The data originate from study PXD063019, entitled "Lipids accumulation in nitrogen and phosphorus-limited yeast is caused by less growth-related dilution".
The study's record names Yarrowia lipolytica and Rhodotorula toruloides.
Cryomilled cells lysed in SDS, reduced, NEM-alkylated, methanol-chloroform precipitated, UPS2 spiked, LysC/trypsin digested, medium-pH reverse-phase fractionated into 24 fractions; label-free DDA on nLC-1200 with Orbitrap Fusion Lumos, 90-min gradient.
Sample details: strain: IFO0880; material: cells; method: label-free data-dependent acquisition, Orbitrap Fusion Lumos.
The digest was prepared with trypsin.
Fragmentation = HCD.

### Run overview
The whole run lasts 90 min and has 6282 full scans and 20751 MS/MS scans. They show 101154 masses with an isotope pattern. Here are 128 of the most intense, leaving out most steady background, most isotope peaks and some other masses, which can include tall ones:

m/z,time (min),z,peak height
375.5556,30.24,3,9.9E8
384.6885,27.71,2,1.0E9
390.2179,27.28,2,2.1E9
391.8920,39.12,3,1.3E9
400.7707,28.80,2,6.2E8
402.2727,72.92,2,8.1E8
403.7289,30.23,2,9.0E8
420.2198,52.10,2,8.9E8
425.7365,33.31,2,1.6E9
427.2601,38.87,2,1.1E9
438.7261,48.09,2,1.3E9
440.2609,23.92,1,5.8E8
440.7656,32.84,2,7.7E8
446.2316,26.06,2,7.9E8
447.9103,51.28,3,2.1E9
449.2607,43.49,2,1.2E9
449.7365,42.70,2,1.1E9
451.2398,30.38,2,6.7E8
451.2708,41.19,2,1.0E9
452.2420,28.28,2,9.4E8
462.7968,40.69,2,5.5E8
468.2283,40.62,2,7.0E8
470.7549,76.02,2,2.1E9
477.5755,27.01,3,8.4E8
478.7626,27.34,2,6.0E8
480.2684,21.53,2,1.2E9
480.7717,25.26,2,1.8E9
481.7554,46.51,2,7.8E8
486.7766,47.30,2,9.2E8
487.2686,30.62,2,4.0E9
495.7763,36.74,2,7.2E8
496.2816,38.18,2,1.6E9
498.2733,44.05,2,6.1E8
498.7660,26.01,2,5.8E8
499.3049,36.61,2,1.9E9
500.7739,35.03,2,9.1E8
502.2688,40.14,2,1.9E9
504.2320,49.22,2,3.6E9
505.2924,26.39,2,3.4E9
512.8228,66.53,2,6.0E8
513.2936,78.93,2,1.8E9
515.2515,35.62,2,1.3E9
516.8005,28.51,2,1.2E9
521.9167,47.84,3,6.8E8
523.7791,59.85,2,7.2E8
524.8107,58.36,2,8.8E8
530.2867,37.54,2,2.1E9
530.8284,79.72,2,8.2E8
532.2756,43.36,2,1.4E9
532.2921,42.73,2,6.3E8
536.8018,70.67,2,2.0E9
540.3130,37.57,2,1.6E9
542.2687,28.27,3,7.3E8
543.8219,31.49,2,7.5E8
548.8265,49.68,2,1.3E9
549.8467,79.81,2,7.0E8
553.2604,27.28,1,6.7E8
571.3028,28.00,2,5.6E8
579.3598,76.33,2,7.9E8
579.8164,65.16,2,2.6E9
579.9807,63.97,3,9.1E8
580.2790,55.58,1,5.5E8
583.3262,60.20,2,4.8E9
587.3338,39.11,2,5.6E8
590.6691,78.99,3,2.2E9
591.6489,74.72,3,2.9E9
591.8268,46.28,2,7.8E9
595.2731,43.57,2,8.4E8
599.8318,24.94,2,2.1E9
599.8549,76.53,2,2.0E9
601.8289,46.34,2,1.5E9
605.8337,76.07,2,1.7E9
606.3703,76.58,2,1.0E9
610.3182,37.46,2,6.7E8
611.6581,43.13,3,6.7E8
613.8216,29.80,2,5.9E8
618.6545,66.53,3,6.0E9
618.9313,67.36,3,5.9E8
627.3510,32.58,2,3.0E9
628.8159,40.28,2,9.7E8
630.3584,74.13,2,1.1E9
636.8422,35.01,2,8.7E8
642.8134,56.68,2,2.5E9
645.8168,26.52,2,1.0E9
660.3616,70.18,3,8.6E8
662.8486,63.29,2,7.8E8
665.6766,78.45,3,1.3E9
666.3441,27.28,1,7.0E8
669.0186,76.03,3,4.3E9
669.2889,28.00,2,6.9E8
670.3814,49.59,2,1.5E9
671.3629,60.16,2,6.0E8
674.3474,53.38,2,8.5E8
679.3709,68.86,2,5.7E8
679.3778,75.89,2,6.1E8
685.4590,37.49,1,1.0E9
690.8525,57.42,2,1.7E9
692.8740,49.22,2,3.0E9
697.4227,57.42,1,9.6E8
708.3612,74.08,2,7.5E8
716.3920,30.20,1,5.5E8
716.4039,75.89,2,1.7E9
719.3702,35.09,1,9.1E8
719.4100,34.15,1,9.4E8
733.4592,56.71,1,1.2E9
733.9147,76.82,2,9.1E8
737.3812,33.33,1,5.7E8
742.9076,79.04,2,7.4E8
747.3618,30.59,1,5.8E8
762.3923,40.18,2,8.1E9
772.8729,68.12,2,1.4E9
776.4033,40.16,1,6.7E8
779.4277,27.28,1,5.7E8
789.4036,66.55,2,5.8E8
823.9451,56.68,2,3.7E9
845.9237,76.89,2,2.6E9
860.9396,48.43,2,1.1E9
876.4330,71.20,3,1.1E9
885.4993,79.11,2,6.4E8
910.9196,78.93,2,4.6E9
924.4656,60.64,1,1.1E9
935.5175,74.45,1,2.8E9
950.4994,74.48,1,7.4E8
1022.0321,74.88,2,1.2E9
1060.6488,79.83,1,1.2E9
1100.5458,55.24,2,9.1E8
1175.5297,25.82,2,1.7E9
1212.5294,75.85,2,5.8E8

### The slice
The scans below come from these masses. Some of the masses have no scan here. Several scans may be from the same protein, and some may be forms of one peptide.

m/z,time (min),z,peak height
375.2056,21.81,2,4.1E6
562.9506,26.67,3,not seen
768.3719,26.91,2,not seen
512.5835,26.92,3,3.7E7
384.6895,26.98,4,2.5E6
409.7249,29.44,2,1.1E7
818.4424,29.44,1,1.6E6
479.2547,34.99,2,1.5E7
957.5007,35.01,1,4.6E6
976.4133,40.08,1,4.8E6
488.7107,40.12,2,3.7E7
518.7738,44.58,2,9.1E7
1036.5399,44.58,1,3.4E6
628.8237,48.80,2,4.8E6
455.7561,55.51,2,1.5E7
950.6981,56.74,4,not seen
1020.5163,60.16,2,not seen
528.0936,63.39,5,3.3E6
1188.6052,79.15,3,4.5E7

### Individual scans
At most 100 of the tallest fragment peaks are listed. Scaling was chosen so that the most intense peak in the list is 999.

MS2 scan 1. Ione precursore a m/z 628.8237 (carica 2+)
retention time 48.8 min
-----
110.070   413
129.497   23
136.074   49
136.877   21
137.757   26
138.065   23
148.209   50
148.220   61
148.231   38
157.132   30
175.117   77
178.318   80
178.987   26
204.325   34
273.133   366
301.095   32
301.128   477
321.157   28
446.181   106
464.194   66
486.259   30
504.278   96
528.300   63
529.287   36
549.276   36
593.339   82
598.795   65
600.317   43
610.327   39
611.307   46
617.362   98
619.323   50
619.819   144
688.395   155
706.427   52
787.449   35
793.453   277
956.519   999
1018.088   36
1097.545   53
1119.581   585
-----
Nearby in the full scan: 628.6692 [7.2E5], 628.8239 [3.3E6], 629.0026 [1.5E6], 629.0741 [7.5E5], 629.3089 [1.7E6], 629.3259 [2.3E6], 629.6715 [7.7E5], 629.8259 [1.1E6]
Possible peptides:
1. HYYSIAIAYR	0.99
Protein: RHTO0S29e01200g1_1 (RHTO0S_29e01200g, A0A061BI74)
Ion assignments:
956.519	y_8
1119.581	y_9
301.128	b_2
110.070	immonium H
273.133	a_2
793.453	y_7
619.819	prec-H2O++
446.181	b_3-H2O
593.339	y_5
175.117	y_1
464.194	b_3
706.427	y_6
136.074	immonium Y
321.157	y_2-NH3

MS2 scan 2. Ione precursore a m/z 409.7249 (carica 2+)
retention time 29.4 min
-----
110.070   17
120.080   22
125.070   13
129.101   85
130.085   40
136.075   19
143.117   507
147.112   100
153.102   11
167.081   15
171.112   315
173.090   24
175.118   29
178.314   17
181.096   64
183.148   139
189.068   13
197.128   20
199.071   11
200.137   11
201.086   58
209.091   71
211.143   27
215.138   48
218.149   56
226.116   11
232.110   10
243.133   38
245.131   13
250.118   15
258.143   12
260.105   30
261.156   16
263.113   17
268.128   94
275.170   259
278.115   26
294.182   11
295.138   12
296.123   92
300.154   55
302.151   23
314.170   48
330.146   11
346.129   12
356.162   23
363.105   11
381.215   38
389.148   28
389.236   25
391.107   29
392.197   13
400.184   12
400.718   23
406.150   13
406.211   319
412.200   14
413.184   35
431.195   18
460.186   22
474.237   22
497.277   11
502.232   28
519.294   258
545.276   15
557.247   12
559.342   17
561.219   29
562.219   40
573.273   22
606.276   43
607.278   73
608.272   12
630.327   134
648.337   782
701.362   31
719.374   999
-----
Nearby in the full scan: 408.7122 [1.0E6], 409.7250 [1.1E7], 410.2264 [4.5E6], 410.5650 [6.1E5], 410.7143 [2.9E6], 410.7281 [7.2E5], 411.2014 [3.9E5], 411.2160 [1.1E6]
Possible peptides:
1. VAEIMGAK	0.99
Protein: Acyl-CoA dehydrogenase/oxidase, N-terminal and middle domain-containing protein (AAT19DRAFT_12086, A0A2T0AF97)
Ion assignments:
719.374	y_7
648.337	y_6
143.117	a_2
406.211	y_4
171.112	b_2
275.170	y_3
519.294	y_5
630.327	y_6-H2O
147.112	y_1
129.101	y_1-H2O
201.086	int AE
218.149	y_2
300.154	b_3
215.138	int EI-CO
314.170	int AEI
130.085	y_1-NH3
243.133	int EI
701.362	y_7-H2O
260.105	int MGA
173.090	int AE-CO
400.718	prec-H2O++
302.151	int IMG
431.195	int EIMG
189.068	int MG
245.131	int IM
258.143	y_3-NH3
200.137	y_2-H2O
153.102	b_2-H2O

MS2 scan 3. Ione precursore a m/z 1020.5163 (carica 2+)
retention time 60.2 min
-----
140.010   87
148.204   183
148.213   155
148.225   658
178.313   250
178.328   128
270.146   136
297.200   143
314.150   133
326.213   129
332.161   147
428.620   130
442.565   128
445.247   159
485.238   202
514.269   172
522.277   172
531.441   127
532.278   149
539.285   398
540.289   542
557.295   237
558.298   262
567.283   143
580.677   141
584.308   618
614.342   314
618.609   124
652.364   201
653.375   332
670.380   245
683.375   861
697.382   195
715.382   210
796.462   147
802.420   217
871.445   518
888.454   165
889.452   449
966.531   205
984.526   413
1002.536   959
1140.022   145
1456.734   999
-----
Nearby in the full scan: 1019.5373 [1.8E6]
Possible peptides:
1. TPTANVPTEEGFLPPASPSK	0.60
Protein: [histone H3]-trimethyl-L-lysine(9) demethylase (FGENESH: predicted gene_4.59, A0A0K3CCW9), if the peptide is right
Ion assignments:
1456.734	y_14
683.375	y_7
584.308	b_6
485.238	b_5
796.462	y_8
567.283	b_6-NH3
270.146	int PTA

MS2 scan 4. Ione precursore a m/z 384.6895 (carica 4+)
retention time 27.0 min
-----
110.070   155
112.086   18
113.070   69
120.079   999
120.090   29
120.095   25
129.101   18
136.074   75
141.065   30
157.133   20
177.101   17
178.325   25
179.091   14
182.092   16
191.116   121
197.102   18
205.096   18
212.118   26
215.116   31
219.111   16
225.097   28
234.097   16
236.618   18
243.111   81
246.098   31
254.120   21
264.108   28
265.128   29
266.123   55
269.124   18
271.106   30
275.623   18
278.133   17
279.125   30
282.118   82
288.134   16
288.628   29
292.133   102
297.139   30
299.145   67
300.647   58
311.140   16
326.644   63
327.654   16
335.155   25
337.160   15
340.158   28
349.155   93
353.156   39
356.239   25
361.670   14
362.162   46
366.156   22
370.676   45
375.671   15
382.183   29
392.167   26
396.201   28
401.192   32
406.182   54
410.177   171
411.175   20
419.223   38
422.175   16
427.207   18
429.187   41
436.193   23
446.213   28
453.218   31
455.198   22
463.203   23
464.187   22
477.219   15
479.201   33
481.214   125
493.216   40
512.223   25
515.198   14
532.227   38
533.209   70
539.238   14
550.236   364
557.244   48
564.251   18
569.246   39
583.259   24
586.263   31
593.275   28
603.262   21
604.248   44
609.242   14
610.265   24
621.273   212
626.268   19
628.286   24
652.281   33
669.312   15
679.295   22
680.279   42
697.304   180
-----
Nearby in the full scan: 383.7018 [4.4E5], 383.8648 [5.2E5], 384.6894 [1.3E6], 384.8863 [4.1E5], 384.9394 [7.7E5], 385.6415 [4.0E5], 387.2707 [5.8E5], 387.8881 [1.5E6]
Possible peptides:
1. ALGHFHQYYSGQK	0.60
Protein: BY PROTMAP: gi|342320593|gb|EGU12533.1| Ribosome biogenesis protein tsr1 [Rhodotorula glutinis ATCC 204091] (FGENESH: predicted gene_12.9, A0A0K3CM15), if the peptide is right
Ion assignments:
120.079	immonium F
110.070	immonium H
136.074	immonium Y
429.187	int HQY
419.223	y_4
396.201	b_7++
157.133	a_2
129.101	y_1-H2O

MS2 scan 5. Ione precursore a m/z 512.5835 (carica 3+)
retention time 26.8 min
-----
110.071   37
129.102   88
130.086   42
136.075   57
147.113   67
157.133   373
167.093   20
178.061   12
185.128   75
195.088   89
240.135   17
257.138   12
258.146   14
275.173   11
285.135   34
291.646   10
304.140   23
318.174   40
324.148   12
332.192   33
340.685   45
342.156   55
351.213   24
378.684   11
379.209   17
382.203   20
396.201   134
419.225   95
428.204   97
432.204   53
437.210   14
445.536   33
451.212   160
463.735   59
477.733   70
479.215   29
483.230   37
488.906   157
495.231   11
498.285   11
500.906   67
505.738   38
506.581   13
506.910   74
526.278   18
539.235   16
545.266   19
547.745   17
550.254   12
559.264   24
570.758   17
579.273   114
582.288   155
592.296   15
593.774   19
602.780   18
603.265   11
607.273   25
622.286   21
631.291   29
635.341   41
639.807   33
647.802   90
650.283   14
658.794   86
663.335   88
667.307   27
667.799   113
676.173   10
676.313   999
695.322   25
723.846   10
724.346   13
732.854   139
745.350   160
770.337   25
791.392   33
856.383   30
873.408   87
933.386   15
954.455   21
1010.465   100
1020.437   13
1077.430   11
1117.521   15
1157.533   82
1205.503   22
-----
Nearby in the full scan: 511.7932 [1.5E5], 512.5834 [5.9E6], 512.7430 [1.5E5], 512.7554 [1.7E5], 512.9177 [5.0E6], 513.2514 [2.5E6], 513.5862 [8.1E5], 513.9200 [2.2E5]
Possible peptides:
1. ALGHFHQYYSGQK	0.99
Protein: BY PROTMAP: gi|342320593|gb|EGU12533.1| Ribosome biogenesis protein tsr1 [Rhodotorula glutinis ATCC 204091] (FGENESH: predicted gene_12.9, A0A0K3CM15)
Ion assignments:
676.313	y_11++
157.133	a_2
451.212	y_11+++
745.350	y_6
488.906	y_12+++
582.288	y_5
732.854	y_12++
396.201	b_7++
579.273	y_9++
667.799	y_11-NH3++
1010.465	y_8
428.204	y_7-H2O++
419.225	y_4
647.802	y_10++
195.088	int GH
129.102	y_1-H2O
663.335	b_6
873.408	y_7
1157.533	y_9
185.128	b_2
506.910	prec-NH3+++
477.733	b_8++
147.113	y_1
136.075	immonium Y
342.156	int GHF
432.204	y_10+++
130.086	y_1-NH3
635.341	a_6
505.738	y_8++
110.071	immonium H
285.135	int HF
332.192	y_3
791.392	b_7
856.383	y_7-NH3
479.215	int GHFH
631.291	b_11++
667.307	y_11-H2O++
695.322	b_12++
559.264	b_9++
351.213	a_4
622.286	b_11-H2O++
954.455	b_8
167.093	int GH-CO
593.774	b_10-H2O++
602.780	b_10++
526.278	b_5
570.758	y_9-NH3++
379.209	b_4
1117.521	b_9
258.146	y_2-NH3
437.210	y_7++
506.581	prec-H2O+++
724.346	y_12-NH3++
550.254	b_9-H2O++
257.138	int HF-CO
275.173	y_2
498.285	a_5
723.846	y_12-H2O++
291.646	y_5++

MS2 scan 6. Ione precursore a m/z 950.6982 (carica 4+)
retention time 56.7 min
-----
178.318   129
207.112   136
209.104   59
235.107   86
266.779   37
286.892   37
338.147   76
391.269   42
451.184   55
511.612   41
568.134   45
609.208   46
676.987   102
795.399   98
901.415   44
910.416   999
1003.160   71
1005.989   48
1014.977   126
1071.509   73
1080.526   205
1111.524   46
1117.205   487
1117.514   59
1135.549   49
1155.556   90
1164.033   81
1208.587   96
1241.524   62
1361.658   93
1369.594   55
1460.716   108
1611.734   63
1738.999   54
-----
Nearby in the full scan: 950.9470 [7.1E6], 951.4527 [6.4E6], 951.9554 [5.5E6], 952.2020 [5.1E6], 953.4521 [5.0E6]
Possible peptides:
1. SFTDPGTSSPTPSGPHARPSGQEEALQGIDENLYTR	0.90
Protein: Proteophosphoglycan ppg4 (FGENESH: predicted gene_10.278, A0A0K3CM84)
Ion assignments:
910.416	y_7
1117.205	y_32+++
1080.526	y_9
207.112	a_2
1460.716	y_27++
795.399	y_6
1208.587	y_10
1361.658	y_25++
1155.556	y_33+++
235.107	b_2
1003.160	y_28+++
209.104	int HA
451.184	b_4

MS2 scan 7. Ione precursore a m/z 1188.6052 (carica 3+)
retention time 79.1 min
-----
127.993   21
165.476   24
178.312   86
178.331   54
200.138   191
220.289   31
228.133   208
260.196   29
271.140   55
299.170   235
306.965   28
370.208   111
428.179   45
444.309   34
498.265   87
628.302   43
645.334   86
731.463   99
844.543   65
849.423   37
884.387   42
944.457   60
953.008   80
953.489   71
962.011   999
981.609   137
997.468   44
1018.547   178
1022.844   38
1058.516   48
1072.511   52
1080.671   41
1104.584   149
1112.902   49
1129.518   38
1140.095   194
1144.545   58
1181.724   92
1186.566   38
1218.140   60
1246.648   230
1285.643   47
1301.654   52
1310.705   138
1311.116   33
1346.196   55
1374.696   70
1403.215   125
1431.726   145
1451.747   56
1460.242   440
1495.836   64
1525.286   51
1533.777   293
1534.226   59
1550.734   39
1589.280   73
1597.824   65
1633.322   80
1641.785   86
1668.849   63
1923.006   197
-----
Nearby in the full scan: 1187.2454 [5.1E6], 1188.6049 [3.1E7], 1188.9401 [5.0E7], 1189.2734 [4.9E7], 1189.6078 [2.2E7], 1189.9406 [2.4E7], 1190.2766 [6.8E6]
Possible peptides:
1. NIAAQFGGGGAQGGVAGDIPTNDNAETVHISSLALLK	0.99
Protein: RHTO0S29e01200g1_1 (RHTO0S_29e01200g, A0A061BI74)
Ion assignments:
962.011	y_18++
1460.242	y_31++
1533.777	y_32++
299.170	b_3
1246.648	y_25++
228.133	b_2
1923.006	y_18
1140.095	y_22++
200.138	a_2
1018.547	y_19++
1104.584	y_21++
1431.726	y_30++
981.609	y_9
1403.215	y_29++
370.208	b_4
731.463	y_7
1181.724	y_11
498.265	b_5
1641.785	b_19
645.334	b_6
953.008	y_18-H2O++
1633.322	y_34++
1589.280	y_33-NH3++
953.489	y_18-NH3++
1374.696	y_28++
844.543	y_8
1597.824	y_33++
1495.836	y_14
1668.849	y_35++
944.457	b_11
1218.140	y_24++
1451.747	y_31-NH3++
271.140	int AAQ
1346.196	y_27++
1072.511	b_12
1301.654	y_26-H2O++
1112.902	y_35+++
1285.643	b_15
428.179	int PTND
628.302	b_6-NH3
1080.671	y_10
1129.518	b_13
1186.566	b_14
444.309	y_4
260.196	y_2

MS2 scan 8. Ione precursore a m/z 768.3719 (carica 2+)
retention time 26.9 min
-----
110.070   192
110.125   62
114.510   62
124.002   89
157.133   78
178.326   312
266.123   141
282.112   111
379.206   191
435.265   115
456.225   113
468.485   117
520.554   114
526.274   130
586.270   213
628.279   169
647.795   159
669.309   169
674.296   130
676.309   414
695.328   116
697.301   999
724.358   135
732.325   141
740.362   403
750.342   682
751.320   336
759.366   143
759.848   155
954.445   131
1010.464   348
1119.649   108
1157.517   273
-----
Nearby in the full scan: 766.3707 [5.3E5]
Same neutral mass as scan 5, in a different charge state and at about the same time. Shared peaks include scan 5's b_4, b_5, b_8, b_12++, y_8, y_9, y_10++ and y_11++.
Possible peptides:
1. ALGHFHQYYSGQK	0.99
Protein: BY PROTMAP: gi|342320593|gb|EGU12533.1| Ribosome biogenesis protein tsr1 [Rhodotorula glutinis ATCC 204091] (FGENESH: predicted gene_12.9, A0A0K3CM15)
Ion assignments:
676.309	y_11++
1010.464	y_8
1157.517	y_9
110.070	immonium H
379.206	b_4
647.795	y_10++
759.848	prec-NH3++
759.366	prec-H2O++
954.445	b_8
526.274	b_5
695.328	b_12++
157.133	a_2

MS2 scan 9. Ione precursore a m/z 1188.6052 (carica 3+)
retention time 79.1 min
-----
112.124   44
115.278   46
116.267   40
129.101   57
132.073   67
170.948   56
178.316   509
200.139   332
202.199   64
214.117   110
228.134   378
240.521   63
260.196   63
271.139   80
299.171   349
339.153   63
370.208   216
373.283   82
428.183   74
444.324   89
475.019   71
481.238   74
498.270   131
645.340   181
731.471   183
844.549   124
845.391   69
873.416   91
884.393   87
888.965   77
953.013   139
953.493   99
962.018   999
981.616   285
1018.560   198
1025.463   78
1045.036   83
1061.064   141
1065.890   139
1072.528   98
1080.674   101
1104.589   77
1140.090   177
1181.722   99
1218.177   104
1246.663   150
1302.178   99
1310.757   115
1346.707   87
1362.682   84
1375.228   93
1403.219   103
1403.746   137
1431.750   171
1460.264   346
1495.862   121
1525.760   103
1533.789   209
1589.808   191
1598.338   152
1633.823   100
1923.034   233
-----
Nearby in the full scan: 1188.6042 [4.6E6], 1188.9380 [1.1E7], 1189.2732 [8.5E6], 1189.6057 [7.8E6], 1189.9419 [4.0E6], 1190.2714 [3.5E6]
Same precursor as scan 7 and at about the same time. The peaks in common include scan 7's y_19++, y_21++, y_22++, y_25++, y_29++, y_30++, y_31++ and y_32++.
Possible peptides:
1. NIAAQFGGGGAQGGVAGDIPTNDNAETVHISSLALLK	0.99
Protein: RHTO0S29e01200g1_1 (RHTO0S_29e01200g, A0A061BI74)
Ion assignments:
962.018	y_18++
228.134	b_2
299.171	b_3
1460.264	y_31++
200.139	a_2
981.616	y_9
1923.034	y_18
370.208	b_4
1533.789	y_32++
1018.560	y_19++
731.471	y_7
645.340	b_6
1140.090	y_22++
1431.750	y_30++
1246.663	y_25++
953.013	y_18-H2O++
498.270	b_5
844.549	y_8
1495.862	y_14
1310.757	y_12
1403.219	y_29++
1080.674	y_10
1302.178	y_26-NH3++
1181.722	y_11
953.493	y_18-NH3++
1072.528	b_12
873.416	b_10
444.324	y_4
373.283	y_3
271.139	int AAQ
1104.589	y_21++
481.238	b_5-NH3
428.183	int PTND
260.196	y_2
129.101	y_1-H2O

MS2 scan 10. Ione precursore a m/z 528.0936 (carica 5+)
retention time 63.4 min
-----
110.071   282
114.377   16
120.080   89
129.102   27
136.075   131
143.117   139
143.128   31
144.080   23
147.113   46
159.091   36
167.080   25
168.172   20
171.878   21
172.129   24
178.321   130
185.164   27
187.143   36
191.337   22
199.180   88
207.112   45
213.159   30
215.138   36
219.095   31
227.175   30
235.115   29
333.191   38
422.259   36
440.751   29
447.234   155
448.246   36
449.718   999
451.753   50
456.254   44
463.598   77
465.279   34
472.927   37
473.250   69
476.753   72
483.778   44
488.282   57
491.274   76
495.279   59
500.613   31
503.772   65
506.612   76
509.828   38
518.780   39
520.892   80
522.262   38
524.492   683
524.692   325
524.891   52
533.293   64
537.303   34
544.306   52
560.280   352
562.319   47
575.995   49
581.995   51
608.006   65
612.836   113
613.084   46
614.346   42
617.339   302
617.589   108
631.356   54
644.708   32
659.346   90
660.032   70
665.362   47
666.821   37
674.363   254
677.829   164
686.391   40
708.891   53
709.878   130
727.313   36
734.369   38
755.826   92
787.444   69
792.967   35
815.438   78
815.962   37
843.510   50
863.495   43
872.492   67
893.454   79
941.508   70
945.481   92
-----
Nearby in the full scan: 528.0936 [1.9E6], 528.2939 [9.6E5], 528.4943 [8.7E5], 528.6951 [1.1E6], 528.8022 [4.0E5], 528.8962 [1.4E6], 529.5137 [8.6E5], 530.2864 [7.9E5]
Possible peptides:
1. GLYRPVEHLLTHTILPHVSNSPR	0.99
Protein: Uncharacterized protein (AAT19DRAFT_10426, A0A2T0A0L4)
Ion assignments:
524.492	prec-H2O^5
560.280	y_5
524.692	prec-NH3^5
110.071	immonium H
447.234	y_8++
143.117	a_2
136.075	immonium Y
659.346	y_6
199.180	int LL-CO
893.454	y_8
815.438	b_7
506.612	b_13+++
476.753	b_8++
660.032	b_17+++
787.444	a_7
473.250	y_4
872.492	b_15++
608.006	y_16+++
503.772	y_9++
533.293	b_9++
631.356	b_11-H2O++
708.891	b_12++
524.891	prec-NH3^5 iso1
544.306	b_14+++
581.995	b_15+++
562.319	y_15+++
863.495	b_15-H2O++
614.346	b_16+++
686.391	b_6
815.962	b_14++
472.927	b_12+++
187.143	int LT-CO
215.138	int LT
465.279	int HLLT
227.175	int LL

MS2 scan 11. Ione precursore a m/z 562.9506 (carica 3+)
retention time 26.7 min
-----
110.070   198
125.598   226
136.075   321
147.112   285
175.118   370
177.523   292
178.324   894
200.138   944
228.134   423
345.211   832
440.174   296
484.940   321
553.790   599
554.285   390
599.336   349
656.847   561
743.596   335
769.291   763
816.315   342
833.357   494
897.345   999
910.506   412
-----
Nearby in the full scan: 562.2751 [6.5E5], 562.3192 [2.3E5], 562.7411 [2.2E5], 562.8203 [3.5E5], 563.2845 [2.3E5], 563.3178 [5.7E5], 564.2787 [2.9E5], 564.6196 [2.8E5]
Possible peptides: unassigned

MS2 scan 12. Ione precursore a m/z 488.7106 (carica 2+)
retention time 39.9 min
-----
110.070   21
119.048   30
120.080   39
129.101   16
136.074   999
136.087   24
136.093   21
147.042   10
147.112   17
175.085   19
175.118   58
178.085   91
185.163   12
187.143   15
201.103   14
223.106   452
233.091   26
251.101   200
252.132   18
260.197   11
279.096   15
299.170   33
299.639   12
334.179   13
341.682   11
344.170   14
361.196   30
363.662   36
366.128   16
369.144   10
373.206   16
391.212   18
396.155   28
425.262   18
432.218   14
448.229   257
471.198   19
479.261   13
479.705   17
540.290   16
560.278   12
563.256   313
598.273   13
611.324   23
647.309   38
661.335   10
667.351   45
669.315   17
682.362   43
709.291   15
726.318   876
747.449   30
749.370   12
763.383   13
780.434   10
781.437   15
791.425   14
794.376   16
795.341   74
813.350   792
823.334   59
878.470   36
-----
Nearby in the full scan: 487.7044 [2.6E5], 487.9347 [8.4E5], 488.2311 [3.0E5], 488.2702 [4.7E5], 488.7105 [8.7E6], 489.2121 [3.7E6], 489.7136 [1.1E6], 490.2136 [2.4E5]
Possible peptides:
1. YSYDSWR	0.99
Protein: Uncharacterized protein (AAT19DRAFT_10426, A0A2T0A0L4)
Ion assignments:
136.074	immonium Y
726.318	y_5
813.350	y_6
223.106	a_2
563.256	y_4
448.229	y_3
251.101	b_2
795.341	y_6-H2O
175.118	y_1
363.662	y_5++
361.196	y_2
396.155	b_3-H2O
233.091	b_2-H2O
479.705	prec-H2O++
366.128	int SYD
709.291	y_5-NH3
279.096	int YD
344.170	y_2-NH3
Looks chimeric with: GRLPDGALAADHLR/3 at m/z 487.93, with y_3 425.262, y_4 540.290, y_5 611.324, b_7 667.351, y_6 682.362, b_8 780.434

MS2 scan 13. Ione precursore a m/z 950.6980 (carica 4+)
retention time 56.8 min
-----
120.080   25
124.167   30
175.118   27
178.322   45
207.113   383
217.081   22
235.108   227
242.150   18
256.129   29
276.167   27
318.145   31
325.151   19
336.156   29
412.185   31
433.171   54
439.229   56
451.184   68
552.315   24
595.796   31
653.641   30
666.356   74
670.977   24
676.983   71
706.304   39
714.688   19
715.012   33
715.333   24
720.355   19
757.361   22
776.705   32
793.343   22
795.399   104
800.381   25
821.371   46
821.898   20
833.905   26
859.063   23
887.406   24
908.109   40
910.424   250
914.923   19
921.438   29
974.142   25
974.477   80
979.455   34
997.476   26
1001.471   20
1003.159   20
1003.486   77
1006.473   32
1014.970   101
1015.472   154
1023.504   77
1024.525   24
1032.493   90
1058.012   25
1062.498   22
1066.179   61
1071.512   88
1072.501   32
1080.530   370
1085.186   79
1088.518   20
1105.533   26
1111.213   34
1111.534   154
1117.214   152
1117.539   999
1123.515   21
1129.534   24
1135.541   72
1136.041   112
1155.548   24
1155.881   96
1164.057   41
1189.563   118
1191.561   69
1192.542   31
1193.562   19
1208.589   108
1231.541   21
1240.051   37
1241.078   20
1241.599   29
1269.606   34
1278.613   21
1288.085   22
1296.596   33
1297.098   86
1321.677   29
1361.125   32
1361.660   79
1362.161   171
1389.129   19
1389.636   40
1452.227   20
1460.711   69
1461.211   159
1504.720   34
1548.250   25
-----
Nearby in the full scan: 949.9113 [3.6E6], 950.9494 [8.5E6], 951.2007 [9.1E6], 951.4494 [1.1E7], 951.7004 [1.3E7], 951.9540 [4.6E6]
The same precursor as scan 6 and at about the same time. Recurring here: scan 6's y_7, y_9, y_10, y_25++, y_27++, y_28+++, y_32+++ and y_33+++.
Possible peptides:
1. SFTDPGTSSPTPSGPHARPSGQEEALQGIDENLYTR	0.99
Protein: Proteophosphoglycan ppg4 (FGENESH: predicted gene_10.278, A0A0K3CM84)
Ion assignments:
207.113	a_2
1080.530	y_9
910.424	y_7
235.108	b_2
1362.161	y_25++ iso1
1461.211	y_27++ iso1
1117.214	y_32+++
1208.589	y_10
795.399	y_6
1155.881	y_33+++ iso1
1297.098	b_26++ iso1
974.477	y_27+++ iso1
1361.660	y_25++
1023.504	y_8
666.356	y_5
1191.561	y_10-NH3
1460.711	y_27++
451.184	b_4
439.229	y_3
433.171	b_4-H2O
908.109	y_25+++
1389.636	b_28++ iso1
706.304	b_7
1240.051	b_25++
1269.606	y_23++
1504.720	y_13-NH3
1296.596	b_26++
1006.473	y_8-NH3
318.145	b_3-H2O
595.796	y_10-H2O++
336.156	b_3
1321.677	y_11
256.129	int PGT
276.167	y_2
175.118	y_1
974.142	y_27+++
120.080	immonium F
552.315	y_4
1155.548	y_33+++
793.343	b_8
217.081	int TD
1288.085	b_26-NH3++
1231.541	b_25-NH3++
1003.159	y_28+++
1001.471	y_18-H2O++
1389.129	b_28++
242.150	int LQ

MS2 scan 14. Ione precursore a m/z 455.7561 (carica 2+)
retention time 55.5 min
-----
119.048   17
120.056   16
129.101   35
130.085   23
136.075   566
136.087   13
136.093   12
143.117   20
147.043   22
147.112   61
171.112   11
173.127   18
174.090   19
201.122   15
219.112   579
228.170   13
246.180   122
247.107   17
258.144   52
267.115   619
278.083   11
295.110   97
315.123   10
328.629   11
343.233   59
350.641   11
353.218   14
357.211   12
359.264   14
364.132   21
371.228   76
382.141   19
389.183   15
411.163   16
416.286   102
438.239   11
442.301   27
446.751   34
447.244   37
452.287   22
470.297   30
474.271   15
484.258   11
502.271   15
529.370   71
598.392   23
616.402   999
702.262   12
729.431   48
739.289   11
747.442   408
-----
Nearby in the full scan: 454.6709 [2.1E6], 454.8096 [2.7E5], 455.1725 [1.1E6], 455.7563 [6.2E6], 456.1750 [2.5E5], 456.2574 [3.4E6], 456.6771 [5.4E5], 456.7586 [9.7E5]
Possible peptides:
1. YMSLGIVK	0.99
Protein: Uncharacterized protein (AAT19DRAFT_10426, A0A2T0A0L4)
Ion assignments:
616.402	y_6
267.115	a_2
136.075	immonium Y
747.442	y_7
246.180	y_2
416.286	y_4
295.110	b_2
371.228	int SLGI
529.370	y_5
147.112	y_1
258.144	int SLG
729.431	y_7-H2O
447.244	prec-NH3++
129.101	y_1-H2O
446.751	prec-H2O++
598.392	y_6-H2O
130.085	y_1-NH3
364.132	b_3-H2O
143.117	int LG-CO
382.141	b_3
173.127	int SL-CO
201.122	int SL
389.183	int MSLG
359.264	y_3
228.170	y_2-H2O
171.112	int LG

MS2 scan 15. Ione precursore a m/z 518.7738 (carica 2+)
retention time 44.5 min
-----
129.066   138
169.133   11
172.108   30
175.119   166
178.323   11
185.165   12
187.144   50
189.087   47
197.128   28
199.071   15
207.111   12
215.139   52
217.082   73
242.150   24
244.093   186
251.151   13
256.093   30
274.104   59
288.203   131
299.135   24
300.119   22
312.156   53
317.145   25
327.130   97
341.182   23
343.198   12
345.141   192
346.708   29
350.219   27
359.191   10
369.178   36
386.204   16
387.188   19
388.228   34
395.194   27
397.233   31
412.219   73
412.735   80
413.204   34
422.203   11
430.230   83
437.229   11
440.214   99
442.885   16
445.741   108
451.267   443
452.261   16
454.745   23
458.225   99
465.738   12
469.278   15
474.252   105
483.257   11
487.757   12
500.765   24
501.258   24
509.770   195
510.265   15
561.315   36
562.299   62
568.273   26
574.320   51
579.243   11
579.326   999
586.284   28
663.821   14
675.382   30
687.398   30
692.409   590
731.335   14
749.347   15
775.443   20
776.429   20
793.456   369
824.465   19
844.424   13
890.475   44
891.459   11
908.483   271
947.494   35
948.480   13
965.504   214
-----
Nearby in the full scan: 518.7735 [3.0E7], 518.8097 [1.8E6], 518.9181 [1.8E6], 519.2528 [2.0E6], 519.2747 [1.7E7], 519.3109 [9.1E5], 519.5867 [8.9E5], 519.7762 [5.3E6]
Possible peptides:
1. AGDTLQYLR	0.99
Protein: 4-nitrophenylphosphatase (FGENESH: predicted gene_3.257, A0A0K3CBM4)
Ion assignments:
579.326	y_4
692.409	y_5
451.267	y_3
793.456	y_6
908.483	y_7
965.504	y_8
509.770	prec-H2O++
345.141	b_4
244.093	b_3
175.119	y_1
129.066	b_2
288.203	y_2
445.741	y_7-H2O++
474.252	y_8-H2O++
458.225	b_5
440.214	b_5-H2O
327.130	b_4-H2O
430.230	a_5
217.082	int DT
562.299	y_4-NH3
274.104	int GDT
215.139	int TL
187.144	int TL-CO
189.087	int DT-CO
890.475	y_7-H2O
561.315	y_4-H2O
947.494	y_8-H2O
388.228	y_6-H2O++
397.233	y_6++
675.382	y_5-NH3
256.093	int GDT-H2O
346.708	y_5++
197.128	int TL-H2O
586.284	b_6
568.273	b_6-H2O
317.145	a_4
242.150	int LQ
454.745	y_7++
776.429	y_6-NH3
775.443	y_6-H2O
387.188	int GDTL
199.071	int DT-H2O
749.347	b_7
510.265	prec-NH3++
731.335	b_7-H2O
844.424	b_8-H2O
948.480	y_8-NH3
343.198	int TLQ
483.257	y_8++
891.459	y_7-NH3

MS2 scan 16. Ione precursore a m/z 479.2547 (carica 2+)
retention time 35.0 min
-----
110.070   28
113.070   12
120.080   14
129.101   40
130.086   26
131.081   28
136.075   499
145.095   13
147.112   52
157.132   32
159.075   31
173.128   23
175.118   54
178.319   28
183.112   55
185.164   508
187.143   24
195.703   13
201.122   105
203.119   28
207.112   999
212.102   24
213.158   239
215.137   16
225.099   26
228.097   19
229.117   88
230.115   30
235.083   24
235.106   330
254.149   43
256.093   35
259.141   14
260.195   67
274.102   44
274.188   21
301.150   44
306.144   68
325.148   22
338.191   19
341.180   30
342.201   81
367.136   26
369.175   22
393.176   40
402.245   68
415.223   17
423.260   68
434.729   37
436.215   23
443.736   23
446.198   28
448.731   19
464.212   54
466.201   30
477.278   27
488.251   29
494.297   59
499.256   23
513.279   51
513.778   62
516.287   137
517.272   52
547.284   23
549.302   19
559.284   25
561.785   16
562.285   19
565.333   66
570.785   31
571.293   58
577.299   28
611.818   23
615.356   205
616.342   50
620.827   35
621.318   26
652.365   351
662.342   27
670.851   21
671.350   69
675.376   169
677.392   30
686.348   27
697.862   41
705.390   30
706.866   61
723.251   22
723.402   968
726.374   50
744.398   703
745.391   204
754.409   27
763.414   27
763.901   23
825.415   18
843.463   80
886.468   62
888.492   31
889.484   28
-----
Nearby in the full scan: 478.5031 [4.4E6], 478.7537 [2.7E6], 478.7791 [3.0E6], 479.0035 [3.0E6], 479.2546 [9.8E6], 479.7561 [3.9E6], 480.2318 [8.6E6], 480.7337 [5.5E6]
Possible peptides:
1. AYASAAYLK	0.99
Protein: 4-nitrophenylphosphatase (FGENESH: predicted gene_3.257, A0A0K3CBM4)
Ion assignments:
207.112	a_2
723.402	y_7
136.075	immonium Y
652.365	y_6
235.106	b_2
306.144	b_3
423.260	y_3
260.195	y_2
565.333	y_5
886.468	y_8
494.297	y_4
464.212	b_5
147.112	y_1
301.150	int ASAA
129.101	y_1-H2O
393.176	b_4
434.729	y_8-H2O++
159.075	int AS
705.390	y_7-H2O
230.115	int ASA
131.081	int AS-CO
446.198	b_5-H2O
130.086	y_1-NH3
212.102	int ASA-H2O
443.736	y_8++
436.215	a_5

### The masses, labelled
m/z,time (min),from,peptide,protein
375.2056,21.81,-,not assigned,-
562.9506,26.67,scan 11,not assigned,-
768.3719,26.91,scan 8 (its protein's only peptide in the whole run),ALGHFHQYYSGQK,BY PROTMAP: gi|342320593|gb|EGU12533.1| Ribosome biogenesis protein tsr1 [Rhodotorula glutinis ATCC 204091] (A0A0K3CM15) (rests on one peptide)
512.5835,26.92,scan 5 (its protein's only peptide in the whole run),ALGHFHQYYSGQK,BY PROTMAP: gi|342320593|gb|EGU12533.1| Ribosome biogenesis protein tsr1 [Rhodotorula glutinis ATCC 204091] (A0A0K3CM15) (rests on one peptide)
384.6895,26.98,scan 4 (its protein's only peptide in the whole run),ALGHFHQYYSGQK (uncertain),"BY PROTMAP: gi|342320593|gb|EGU12533.1| Ribosome biogenesis protein tsr1 [Rhodotorula glutinis ATCC 204091] (A0A0K3CM15), if the peptide is right (rests on one peptide)"
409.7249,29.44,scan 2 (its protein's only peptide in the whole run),VAEIMGAK,"Acyl-CoA dehydrogenase/oxidase, N-terminal and middle domain-containing protein (A0A2T0AF97) (rests on one peptide)"
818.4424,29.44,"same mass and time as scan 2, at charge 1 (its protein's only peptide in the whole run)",VAEIMGAK,"Acyl-CoA dehydrogenase/oxidase, N-terminal and middle domain-containing protein (A0A2T0AF97) (rests on one peptide)"
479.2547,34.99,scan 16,AYASAAYLK,4-nitrophenylphosphatase (A0A0K3CBM4)
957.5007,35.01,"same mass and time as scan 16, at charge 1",AYASAAYLK,4-nitrophenylphosphatase (A0A0K3CBM4)
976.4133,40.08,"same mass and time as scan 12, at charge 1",YSYDSWR,Uncharacterized protein (A0A2T0A0L4)
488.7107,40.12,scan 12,YSYDSWR,Uncharacterized protein (A0A2T0A0L4)
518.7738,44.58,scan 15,AGDTLQYLR,4-nitrophenylphosphatase (A0A0K3CBM4)
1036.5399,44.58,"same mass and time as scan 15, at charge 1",AGDTLQYLR,4-nitrophenylphosphatase (A0A0K3CBM4)
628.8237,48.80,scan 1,HYYSIAIAYR,RHTO0S29e01200g1_1 (A0A061BI74)
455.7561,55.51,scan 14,YMSLGIVK,Uncharacterized protein (A0A2T0A0L4)
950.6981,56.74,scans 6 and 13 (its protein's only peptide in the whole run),SFTDPGTSSPTPSGPHARPSGQEEALQGIDENLYTR,Proteophosphoglycan ppg4 (A0A0K3CM84) (rests on one peptide)
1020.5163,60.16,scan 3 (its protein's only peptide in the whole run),TPTANVPTEEGFLPPASPSK (uncertain),"[histone H3]-trimethyl-L-lysine(9) demethylase (A0A0K3CCW9), if the peptide is right (rests on one peptide)"
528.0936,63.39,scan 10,GLYRPVEHLLTHTILPHVSNSPR,Uncharacterized protein (A0A2T0A0L4)
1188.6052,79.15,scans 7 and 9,NIAAQFGGGGAQGGVAGDIPTNDNAETVHISSLALLK,RHTO0S29e01200g1_1 (A0A061BI74)

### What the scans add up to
- Scans 1, 7 and 9: 2 peptides of RHTO0S29e01200g1_1 (RHTO0S_29e01200g, A0A061BI74). These scans cover residues 8-44 and 203-212 of its 313 residues.
- Scans 10, 12 and 14: 3 peptides of Uncharacterized protein (AAT19DRAFT_10426, A0A2T0A0L4). These scans cover residues 499-506, 738-744 and 817-839 of its 950 residues.
- Scans 15 and 16: 2 peptides of 4-nitrophenylphosphatase (FGENESH: predicted gene_3.257, A0A0K3CBM4). These scans cover residues 39-47 and 87-95 of its 299 residues.